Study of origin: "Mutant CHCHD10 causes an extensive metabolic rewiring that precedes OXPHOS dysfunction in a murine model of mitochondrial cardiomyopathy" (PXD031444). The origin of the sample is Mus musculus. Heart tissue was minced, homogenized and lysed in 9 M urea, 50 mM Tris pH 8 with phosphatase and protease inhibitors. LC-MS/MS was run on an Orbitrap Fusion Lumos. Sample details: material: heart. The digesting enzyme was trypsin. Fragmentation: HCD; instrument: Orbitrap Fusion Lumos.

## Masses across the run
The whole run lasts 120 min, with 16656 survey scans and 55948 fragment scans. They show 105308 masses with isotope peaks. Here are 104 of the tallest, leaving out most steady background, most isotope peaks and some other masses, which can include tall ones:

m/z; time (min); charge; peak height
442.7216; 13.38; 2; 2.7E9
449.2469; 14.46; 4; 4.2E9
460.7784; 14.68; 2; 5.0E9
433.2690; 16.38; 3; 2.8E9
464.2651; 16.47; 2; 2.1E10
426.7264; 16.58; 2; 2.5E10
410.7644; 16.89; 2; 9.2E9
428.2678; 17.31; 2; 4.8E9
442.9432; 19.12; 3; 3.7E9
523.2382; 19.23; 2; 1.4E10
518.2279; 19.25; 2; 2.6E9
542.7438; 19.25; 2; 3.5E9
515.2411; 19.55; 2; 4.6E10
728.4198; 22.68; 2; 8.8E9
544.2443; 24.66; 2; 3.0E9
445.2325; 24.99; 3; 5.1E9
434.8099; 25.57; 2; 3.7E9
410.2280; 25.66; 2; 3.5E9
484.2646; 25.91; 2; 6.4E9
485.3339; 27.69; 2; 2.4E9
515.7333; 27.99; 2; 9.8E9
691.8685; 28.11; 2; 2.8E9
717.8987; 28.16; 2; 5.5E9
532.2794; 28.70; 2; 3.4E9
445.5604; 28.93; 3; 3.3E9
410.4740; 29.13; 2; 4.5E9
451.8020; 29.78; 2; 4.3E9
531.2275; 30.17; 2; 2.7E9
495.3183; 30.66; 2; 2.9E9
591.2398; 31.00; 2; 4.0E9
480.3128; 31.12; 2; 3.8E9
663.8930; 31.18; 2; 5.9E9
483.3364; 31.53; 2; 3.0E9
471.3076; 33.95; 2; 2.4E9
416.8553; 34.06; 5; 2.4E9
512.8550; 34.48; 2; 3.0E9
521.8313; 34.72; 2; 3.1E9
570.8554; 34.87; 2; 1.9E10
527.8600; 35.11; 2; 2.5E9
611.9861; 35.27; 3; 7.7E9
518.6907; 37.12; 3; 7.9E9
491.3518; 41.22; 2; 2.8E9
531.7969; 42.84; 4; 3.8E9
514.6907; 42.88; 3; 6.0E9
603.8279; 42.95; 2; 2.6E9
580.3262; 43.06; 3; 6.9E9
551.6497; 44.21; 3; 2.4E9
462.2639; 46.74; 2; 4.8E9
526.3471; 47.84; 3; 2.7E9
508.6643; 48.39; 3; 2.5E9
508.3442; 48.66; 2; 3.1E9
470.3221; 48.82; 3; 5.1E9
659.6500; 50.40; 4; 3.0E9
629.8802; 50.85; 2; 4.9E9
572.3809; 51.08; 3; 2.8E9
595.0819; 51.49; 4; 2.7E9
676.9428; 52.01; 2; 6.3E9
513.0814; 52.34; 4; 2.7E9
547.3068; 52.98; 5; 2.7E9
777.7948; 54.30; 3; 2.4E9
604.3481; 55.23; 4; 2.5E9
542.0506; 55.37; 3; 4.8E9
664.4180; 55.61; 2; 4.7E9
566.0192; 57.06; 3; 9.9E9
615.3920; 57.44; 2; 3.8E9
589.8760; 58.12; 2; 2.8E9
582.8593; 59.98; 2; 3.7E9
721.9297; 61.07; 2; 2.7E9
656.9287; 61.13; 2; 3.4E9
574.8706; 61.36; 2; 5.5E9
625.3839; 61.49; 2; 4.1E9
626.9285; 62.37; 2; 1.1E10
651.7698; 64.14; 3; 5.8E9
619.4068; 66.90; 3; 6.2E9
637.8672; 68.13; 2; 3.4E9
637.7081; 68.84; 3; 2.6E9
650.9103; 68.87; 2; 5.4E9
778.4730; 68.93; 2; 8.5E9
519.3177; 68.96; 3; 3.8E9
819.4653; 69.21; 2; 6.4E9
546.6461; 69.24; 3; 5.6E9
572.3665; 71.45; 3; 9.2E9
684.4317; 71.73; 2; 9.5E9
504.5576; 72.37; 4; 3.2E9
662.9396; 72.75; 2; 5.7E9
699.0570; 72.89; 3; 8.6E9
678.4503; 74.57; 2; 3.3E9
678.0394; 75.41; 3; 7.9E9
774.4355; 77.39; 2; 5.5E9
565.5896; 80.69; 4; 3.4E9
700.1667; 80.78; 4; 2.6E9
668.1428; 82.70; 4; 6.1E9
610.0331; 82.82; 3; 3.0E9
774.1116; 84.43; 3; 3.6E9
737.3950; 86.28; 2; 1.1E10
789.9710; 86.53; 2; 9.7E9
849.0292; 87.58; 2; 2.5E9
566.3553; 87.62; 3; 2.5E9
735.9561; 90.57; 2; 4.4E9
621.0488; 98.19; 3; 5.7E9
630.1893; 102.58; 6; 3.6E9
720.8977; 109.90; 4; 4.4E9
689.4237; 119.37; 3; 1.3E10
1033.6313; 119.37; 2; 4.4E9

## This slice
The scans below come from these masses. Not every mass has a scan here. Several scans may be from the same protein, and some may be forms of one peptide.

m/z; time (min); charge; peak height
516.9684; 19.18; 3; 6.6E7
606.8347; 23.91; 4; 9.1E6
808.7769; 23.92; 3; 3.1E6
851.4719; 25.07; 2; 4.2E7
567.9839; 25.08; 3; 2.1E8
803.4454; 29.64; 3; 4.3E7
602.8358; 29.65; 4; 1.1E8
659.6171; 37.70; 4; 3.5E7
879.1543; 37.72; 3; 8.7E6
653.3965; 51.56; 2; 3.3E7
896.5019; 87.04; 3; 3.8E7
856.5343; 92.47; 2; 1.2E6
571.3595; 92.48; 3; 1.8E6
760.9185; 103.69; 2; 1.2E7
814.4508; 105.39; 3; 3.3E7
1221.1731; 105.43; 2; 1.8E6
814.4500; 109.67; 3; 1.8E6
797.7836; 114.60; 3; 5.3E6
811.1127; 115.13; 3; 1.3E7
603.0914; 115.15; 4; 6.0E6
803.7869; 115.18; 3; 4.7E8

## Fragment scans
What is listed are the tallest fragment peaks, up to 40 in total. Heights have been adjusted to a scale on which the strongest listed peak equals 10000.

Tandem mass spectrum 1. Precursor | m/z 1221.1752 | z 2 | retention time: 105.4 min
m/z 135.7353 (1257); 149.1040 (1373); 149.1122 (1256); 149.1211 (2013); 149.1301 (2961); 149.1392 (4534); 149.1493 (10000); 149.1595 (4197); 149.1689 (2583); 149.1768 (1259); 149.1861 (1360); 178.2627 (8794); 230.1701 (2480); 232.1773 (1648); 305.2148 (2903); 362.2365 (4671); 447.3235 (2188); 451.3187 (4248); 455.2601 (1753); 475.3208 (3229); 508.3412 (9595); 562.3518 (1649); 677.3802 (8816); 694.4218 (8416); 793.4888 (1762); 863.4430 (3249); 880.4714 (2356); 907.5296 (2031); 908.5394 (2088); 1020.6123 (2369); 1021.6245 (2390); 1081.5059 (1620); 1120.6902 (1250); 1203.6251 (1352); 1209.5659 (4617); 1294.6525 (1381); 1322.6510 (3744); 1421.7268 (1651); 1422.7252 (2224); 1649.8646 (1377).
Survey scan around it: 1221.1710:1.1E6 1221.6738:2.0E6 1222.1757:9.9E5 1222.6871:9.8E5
Fragment ions:
ion	m/z
y1	451.32
y2	508.34
y3	694.42
y4	793.49
y5	907.53
y6	1020.61
b1	362.24
b2	475.32
b3	562.35
b4	677.38
b6	863.44
b7	1081.51
b8	1209.57
b9	1322.65
b10	1421.73
a2	447.32
a9	1294.65
whole tag	305.21
y5 isotope	908.54
y6 isotope	1021.62
b10 isotope	1422.73
Call: (tmtpro)-GLSDGEW(diox)QLVLNVWGK(tmtpro)
Confidence in the match: 90%

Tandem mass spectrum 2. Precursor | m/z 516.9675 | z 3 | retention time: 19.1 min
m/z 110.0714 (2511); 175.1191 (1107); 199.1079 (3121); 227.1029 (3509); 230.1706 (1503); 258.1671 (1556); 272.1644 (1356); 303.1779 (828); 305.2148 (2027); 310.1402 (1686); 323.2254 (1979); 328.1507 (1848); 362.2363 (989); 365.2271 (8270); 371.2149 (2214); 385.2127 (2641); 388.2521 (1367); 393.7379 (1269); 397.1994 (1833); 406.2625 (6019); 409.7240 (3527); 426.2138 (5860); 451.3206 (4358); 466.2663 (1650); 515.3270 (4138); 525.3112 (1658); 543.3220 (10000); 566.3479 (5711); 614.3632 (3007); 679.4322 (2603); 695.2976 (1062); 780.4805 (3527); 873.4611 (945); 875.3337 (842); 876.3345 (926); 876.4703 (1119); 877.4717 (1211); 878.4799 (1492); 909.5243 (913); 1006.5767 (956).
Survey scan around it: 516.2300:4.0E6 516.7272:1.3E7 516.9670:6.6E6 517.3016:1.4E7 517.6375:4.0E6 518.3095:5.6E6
Fragment ions:
ion	m/z
y1	451.32
y2	566.35
y3	679.43
y4	780.48
y5	909.52
y6	1006.58
b1	406.26
b2	543.32
b2++	272.16
b4++	385.21
b2-H2O	525.31
a2	515.33
internal PE-CO	199.11
internal PE	227.10
internal PET-H2O	310.14
internal PET	328.15
imm H	110.07
whole tag	305.21
Call: (tmtpro)-THPETLDK(tmtpro)
Confidence in the match: 99%

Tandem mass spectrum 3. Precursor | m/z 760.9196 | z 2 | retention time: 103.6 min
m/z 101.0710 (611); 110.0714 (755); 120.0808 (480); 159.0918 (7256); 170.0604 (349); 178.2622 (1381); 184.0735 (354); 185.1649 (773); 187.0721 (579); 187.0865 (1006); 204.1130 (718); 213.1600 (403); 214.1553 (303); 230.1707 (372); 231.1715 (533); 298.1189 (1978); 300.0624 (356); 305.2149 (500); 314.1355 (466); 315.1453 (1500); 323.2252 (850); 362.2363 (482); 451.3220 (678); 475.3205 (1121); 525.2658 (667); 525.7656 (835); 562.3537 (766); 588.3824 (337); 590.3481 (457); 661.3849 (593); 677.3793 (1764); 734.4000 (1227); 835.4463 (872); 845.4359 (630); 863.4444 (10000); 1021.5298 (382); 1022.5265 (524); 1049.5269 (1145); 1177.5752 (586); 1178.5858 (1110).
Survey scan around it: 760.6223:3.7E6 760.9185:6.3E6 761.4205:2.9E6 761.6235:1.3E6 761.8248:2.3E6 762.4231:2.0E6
Compared with scan 1, this peptide measures about 920.51 Da lighter. Recurring here: that scan's b1, b2, b3, b4 and b6.
Fragment ions:
ion	m/z
y2	231.17
b1	362.24
b2	475.32
b3	562.35
b4	677.38
b5	734.40
b6	863.44
b7	1049.53
b8	1177.58
y2-H2O	213.16
b6-H2O	845.44
a6	835.45
a7	1021.53
internal GE	187.07
internal WQ	315.15
imm Q	101.07
imm W	159.09
whole tag	305.21
Call: (tmtpro)-GLSDGEWQLVL
Confidence in the match: 99%

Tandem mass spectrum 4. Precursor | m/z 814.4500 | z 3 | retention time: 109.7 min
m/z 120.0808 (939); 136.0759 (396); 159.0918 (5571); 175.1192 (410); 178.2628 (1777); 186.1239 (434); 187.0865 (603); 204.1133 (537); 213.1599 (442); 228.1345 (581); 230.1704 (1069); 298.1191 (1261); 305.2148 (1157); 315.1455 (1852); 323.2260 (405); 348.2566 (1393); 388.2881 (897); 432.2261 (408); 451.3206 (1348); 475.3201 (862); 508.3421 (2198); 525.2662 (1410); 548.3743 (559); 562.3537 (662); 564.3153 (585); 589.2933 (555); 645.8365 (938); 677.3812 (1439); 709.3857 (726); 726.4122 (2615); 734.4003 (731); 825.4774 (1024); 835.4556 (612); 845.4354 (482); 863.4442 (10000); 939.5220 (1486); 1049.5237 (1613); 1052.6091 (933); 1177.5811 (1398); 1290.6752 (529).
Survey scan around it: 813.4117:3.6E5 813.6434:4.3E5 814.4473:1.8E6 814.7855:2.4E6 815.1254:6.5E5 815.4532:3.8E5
Same neutral mass as scan 1, at another charge, but 4 min later. A modification may sit on another residue here, which would move the fragments between the two sites. The peaks in common include that scan's b2, b3, b4, b6, y1 and y2.
Fragment ions:
ion	m/z
y1	451.32
y2	508.34
y3	726.41
y4	825.48
y5	939.52
y6	1052.61
b2	475.32
b3	562.35
b4	677.38
b5	734.40
b6	863.44
b7	1049.52
b8	1177.58
b9	1290.68
y3-NH3	709.39
b6-H2O	845.44
internal LV	213.16
internal LN	228.13
internal WQ	315.15
imm W	159.09
whole tag	305.21
Call: (tmtpro)-GLSDGEWQLVLNVW(diox)GK(tmtpro)
Confidence in the match: 90%

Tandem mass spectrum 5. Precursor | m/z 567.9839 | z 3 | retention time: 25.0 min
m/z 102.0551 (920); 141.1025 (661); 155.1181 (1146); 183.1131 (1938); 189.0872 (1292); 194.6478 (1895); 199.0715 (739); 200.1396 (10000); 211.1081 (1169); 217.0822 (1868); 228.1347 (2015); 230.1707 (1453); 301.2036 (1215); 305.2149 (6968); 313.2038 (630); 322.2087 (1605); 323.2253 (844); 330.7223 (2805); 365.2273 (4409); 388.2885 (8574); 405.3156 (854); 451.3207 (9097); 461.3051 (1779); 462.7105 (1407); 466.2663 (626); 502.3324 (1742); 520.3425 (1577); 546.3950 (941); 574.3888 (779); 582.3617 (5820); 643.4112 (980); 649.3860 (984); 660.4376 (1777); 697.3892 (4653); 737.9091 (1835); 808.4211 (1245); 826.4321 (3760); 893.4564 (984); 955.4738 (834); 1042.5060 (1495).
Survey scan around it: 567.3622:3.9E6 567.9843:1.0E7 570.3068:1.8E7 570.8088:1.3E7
Fragment ions:
ion	m/z
y1	451.32
y2	582.36
y3	697.39
y4	826.43
y5	955.47
y6	1042.51
y7++	737.91
b2	228.13
b3	660.44
b3++	330.72
y4-H2O	808.42
b2-NH3	211.11
b3-NH3	643.41
b3-NH3++	322.21
a2	200.14
internal SE-CO	189.09
internal SE-H2O	199.07
internal SE	217.08
internal K(tmtpro)S-H2O	502.33
internal K(tmtpro)S	520.34
internal LK(tmtpro)	546.40
internal K(tmtpro)SE	649.39
imm E	102.06
whole tag	305.21
Call: NLK(tmtpro)SEEDMK(tmtpro)
Confidence in the match: 99%

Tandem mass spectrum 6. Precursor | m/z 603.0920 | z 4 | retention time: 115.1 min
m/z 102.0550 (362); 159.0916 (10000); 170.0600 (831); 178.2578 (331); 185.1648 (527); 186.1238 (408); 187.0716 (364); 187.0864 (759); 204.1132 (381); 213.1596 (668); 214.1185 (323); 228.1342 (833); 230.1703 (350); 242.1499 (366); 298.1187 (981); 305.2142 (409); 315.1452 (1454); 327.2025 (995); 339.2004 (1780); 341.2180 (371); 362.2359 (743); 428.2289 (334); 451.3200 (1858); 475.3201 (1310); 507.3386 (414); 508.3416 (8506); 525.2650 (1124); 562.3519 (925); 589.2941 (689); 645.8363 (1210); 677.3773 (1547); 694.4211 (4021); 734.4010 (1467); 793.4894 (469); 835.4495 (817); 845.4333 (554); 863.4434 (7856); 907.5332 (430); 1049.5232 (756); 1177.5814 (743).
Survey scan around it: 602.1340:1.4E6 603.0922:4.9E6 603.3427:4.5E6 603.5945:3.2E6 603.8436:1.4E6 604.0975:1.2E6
Compared with scan 4, this peptide measures about 31.99 Da lighter. Recurring here: scan 4's b3, b4, b5, b6, b7, b8, y1 and y2. Shifted by that mass: that scan's y3 to 694.42, y4 to 793.49, y5 to 907.53.
Fragment ions:
ion	m/z
y1	451.32
y2	508.34
y3	694.42
y4	793.49
y5	907.53
b1	362.24
b2	475.32
b3	562.35
b4	677.38
b5	734.40
b6	863.44
b7	1049.52
b8	1177.58
y3-NH3++	339.20
b6-H2O	845.43
a6	835.45
internal LV-CO	185.16
internal NV-CO	186.12
internal GE	187.07
internal LV	213.16
internal NV	214.12
internal LN	228.13
internal QL	242.15
internal WQ	315.15
internal VLN	327.20
internal QLV	341.22
internal WQL	428.23
imm E	102.06
imm W	159.09
whole tag	305.21
Call: (tmtpro)-GLSDGEWQLVLNVWGK(tmtpro)
Confidence in the match: 99%

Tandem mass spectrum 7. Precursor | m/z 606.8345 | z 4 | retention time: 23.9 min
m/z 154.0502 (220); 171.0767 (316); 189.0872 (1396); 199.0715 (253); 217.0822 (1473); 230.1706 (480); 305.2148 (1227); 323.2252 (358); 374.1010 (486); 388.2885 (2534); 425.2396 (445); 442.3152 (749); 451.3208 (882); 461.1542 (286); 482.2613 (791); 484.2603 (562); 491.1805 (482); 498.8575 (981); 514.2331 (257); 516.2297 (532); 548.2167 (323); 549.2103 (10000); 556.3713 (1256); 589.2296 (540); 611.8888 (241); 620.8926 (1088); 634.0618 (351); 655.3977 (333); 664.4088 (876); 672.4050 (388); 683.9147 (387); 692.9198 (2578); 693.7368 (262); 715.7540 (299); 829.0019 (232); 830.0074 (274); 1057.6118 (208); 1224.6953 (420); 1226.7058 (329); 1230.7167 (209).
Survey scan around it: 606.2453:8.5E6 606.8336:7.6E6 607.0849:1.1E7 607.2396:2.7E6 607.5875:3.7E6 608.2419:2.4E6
Fragment ions:
ion	m/z
y1	451.32
y2++	442.32
y3++	498.86
y4++	556.37
y5++	620.89
y6++	664.41
y7++	692.92
y9+++	655.40
y10+++	693.74
b2	217.08
b4	461.15
y5-H2O++	611.89
y7-H2O++	683.91
b2-H2O	199.07
a2	189.09
whole tag	305.21
Call: SEEDM(ox)K(tmtpro)GSEDLK(tmtpro)K(tmtpro)
Confidence in the match: 99%

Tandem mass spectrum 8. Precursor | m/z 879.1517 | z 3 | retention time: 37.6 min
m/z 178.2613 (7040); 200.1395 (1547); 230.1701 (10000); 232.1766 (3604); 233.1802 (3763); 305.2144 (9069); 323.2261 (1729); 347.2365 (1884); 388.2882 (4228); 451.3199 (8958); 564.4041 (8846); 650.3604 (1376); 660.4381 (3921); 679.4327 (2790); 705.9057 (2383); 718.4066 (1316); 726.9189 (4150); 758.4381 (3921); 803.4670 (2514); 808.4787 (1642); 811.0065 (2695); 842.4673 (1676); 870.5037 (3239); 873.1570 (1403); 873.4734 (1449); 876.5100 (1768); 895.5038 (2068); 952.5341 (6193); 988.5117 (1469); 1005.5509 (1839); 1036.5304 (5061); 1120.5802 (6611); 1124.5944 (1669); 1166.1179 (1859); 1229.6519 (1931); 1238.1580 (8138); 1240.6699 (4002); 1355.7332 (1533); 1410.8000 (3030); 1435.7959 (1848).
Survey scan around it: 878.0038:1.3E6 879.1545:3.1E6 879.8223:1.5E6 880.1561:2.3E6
Fragment ions:
ion	m/z
y1	451.32
y2	564.40
y3	679.43
y4	808.48
y5	895.50
y6	952.53
y8++	758.44
y12++	988.51
b3	660.44
b5	876.51
b6	1005.55
b7	1120.58
b9++	842.47
b13++	1036.53
a2	200.14
p-H2O+++	873.16
p-NH3+++	873.47
whole tag	305.21
Call: NLK(tmtpro)SEEDMK(tmtpro)GSEDLK(tmtpro)
Confidence in the match: 99%

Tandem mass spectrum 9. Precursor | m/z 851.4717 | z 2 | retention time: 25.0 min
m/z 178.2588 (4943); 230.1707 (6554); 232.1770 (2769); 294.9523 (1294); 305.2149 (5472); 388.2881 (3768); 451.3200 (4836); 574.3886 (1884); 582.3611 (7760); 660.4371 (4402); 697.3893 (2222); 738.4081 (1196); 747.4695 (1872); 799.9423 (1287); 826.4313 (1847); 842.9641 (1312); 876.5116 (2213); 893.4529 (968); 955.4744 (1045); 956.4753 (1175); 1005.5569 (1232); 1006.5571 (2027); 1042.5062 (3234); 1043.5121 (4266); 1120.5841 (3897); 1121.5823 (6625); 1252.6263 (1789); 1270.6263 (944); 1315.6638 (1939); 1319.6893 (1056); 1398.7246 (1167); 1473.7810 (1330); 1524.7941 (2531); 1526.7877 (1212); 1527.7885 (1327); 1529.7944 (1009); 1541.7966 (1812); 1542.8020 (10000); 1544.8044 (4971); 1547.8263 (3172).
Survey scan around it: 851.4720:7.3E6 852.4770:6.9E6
The same neutral mass as scan 5, in a different charge state and at about the same time. The peaks in common include scan 5's b3, y1, y2, y3, y4, y5 and y6.
Fragment ions:
ion	m/z
y1	451.32
y2	582.36
y3	697.39
y4	826.43
y5	955.47
y6	1042.51
b3	660.44
b4	747.47
b5	876.51
b6	1005.56
b7	1120.58
p-NH3++	842.96
whole tag	305.21
y5 isotope	956.48
Call: NLK(tmtpro)SEEDMK(tmtpro)
Confidence in the match: 99%

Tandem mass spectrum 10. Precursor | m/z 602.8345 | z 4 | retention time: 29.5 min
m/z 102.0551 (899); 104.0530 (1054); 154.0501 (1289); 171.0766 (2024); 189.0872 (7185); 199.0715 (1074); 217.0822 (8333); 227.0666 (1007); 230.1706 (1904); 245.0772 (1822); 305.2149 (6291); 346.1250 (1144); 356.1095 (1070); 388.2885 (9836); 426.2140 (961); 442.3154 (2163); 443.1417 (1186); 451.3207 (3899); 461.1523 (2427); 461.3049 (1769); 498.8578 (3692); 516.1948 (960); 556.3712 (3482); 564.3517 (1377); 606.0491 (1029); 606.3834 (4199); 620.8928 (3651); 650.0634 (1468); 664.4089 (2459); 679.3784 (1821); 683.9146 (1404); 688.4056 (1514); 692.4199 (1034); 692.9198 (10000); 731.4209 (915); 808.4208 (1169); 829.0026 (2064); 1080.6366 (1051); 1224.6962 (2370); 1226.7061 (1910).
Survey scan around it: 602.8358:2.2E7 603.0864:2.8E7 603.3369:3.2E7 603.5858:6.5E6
Compared with scan 7, the neutral mass is about 16.00 Da lighter. Shared peaks include scan 7's b4, y1, y2++, y3++, y4++, y5++, y6++ and y7++. Moved by the same mass, divided by the ion's charge: that scan's y9+++ to 650.06, y10+++ to 688.41.
Fragment ions:
ion	m/z
y1	451.32
y2++	442.32
y3++	498.86
y4++	556.37
y5++	620.89
y6++	664.41
y7++	692.92
y8+++	606.38
y9+++	650.06
y10+++	688.41
y11+++	731.42
b2	217.08
b3	346.13
b4	461.15
y7-H2O++	683.91
b2-H2O	199.07
b4-H2O	443.14
a2	189.09
internal ED-H2O	227.07
internal ED	245.08
internal MK(tmtpro)	564.35
internal DMK(tmtpro)	679.38
internal EDMK(tmtpro)	808.42
imm E	102.06
imm M	104.05
whole tag	305.21
Call: SEEDMK(tmtpro)GSEDLK(tmtpro)K(tmtpro)
Confidence in the match: 99%

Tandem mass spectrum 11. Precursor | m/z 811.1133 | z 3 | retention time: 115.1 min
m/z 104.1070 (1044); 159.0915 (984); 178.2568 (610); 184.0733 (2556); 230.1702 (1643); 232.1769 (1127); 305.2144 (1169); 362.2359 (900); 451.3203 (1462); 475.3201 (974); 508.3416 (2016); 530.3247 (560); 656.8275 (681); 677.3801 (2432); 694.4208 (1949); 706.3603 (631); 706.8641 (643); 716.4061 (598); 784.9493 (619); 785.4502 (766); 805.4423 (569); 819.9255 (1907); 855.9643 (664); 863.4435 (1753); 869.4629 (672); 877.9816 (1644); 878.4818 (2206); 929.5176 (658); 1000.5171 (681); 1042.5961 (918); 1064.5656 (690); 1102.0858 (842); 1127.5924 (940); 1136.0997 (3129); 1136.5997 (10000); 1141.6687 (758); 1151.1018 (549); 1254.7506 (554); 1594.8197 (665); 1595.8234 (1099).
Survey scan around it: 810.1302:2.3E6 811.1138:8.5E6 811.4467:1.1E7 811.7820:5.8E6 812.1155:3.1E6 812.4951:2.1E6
Fragment ions: none
Call: unidentified

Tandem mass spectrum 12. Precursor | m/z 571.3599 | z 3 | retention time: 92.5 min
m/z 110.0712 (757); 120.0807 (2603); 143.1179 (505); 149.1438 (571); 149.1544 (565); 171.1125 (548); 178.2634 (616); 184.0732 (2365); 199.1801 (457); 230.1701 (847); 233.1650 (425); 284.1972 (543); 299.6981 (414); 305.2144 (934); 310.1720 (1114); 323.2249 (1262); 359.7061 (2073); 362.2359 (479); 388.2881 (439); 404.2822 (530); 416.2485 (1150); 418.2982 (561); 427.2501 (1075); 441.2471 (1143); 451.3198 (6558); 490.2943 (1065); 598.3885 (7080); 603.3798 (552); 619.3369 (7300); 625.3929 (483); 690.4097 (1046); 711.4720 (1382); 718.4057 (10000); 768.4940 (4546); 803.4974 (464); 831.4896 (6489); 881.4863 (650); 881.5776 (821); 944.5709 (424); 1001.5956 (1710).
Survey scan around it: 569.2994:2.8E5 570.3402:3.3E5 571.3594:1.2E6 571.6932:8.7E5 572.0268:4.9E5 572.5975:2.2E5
Fragment ions:
ion	m/z
y1	451.32
y2	598.39
y2++	299.70
y3	711.47
y4	768.49
y5	881.58
b1	362.24
b2	490.29
b3	619.34
b4	718.41
b5	831.49
b6	944.57
b7	1001.60
y8-NH3++	603.38
a4	690.41
a5	803.50
internal IG-CO	143.12
internal IG	171.11
internal LIG	284.20
imm F	120.08
whole tag	305.21
Call: (tmtpro)-GQEVLIGLFK(tmtpro)
Confidence in the match: 99%

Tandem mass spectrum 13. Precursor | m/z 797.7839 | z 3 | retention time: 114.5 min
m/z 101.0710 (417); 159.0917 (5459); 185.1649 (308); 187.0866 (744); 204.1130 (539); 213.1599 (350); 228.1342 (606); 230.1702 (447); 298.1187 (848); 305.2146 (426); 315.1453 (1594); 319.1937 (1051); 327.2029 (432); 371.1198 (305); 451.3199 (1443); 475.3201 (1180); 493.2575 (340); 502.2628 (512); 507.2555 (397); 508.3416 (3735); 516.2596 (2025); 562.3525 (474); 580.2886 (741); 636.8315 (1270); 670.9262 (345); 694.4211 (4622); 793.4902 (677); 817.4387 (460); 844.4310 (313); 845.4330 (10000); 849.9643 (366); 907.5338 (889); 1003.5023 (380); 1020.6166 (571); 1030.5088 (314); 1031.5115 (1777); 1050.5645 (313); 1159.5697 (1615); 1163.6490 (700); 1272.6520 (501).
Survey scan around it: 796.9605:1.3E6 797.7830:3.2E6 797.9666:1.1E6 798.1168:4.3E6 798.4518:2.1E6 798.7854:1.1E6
Fragment ions:
ion	m/z
y1	451.32
y2	508.34
y3	694.42
y4	793.49
y5	907.53
y6	1020.62
b2	475.32
b3	562.35
b6	845.43
b7	1031.51
b8	1159.57
b9	1272.65
a6	817.44
internal LV-CO	185.16
internal LV	213.16
internal LN	228.13
internal WQ	315.15
internal VLN	327.20
internal SD(-h2o)GE	371.12
imm Q	101.07
imm W	159.09
whole tag	305.21
Call: (tmtpro)-GLSD(-h2o)GEWQLVLNVWGK(tmtpro)
Confidence in the match: 50%
Alternative assignments: (tmtpro)-GLSDGE(-h2o)WQLVLNVWGK(tmtpro), 40%
The peaks do not settle the modification site.

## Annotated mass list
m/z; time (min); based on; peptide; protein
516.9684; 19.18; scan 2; (tmtpro)-THPETLDK(tmtpro); Mb
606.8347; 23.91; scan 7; SEEDM(ox)K(tmtpro)GSEDLK(tmtpro)K(tmtpro); Mb
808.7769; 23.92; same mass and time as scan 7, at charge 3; SEEDM(ox)K(tmtpro)GSEDLK(tmtpro)K(tmtpro); Mb
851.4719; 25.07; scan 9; NLK(tmtpro)SEEDMK(tmtpro); Mb
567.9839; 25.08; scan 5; NLK(tmtpro)SEEDMK(tmtpro); Mb
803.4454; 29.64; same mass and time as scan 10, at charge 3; SEEDMK(tmtpro)GSEDLK(tmtpro)K(tmtpro); Mb
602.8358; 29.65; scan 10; SEEDMK(tmtpro)GSEDLK(tmtpro)K(tmtpro); Mb
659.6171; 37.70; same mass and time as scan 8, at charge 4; NLK(tmtpro)SEEDMK(tmtpro)GSEDLK(tmtpro); Mb
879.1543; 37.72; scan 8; NLK(tmtpro)SEEDMK(tmtpro)GSEDLK(tmtpro); Mb
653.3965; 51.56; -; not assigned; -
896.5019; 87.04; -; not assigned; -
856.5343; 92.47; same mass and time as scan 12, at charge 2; (tmtpro)-GQEVLIGLFK(tmtpro); Mb
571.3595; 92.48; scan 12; (tmtpro)-GQEVLIGLFK(tmtpro); Mb
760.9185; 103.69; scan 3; (tmtpro)-GLSDGEWQLVL; Mb
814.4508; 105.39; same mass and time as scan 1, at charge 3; (tmtpro)-GLSDGEW(diox)QLVLNVWGK(tmtpro); Mb
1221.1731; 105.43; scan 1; (tmtpro)-GLSDGEW(diox)QLVLNVWGK(tmtpro); Mb
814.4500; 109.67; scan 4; (tmtpro)-GLSDGEWQLVLNVW(diox)GK(tmtpro); Mb
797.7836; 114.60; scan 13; (tmtpro)-GLSD(-h2o)GEWQLVLNVWGK(tmtpro) (site uncertain); Mb
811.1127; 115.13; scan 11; not assigned; -
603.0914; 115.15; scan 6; (tmtpro)-GLSDGEWQLVLNVWGK(tmtpro); Mb
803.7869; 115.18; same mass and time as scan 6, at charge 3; (tmtpro)-GLSDGEWQLVLNVWGK(tmtpro); Mb

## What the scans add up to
- Scans 1, 2, 3, 4, 5, 6, 7, 8, 9, 10, 12 and 13: 7 peptides of Myoglobin (Mb, P04247). These scans cover residues 2-17, 26-43 and 49-64 of its 154 residues.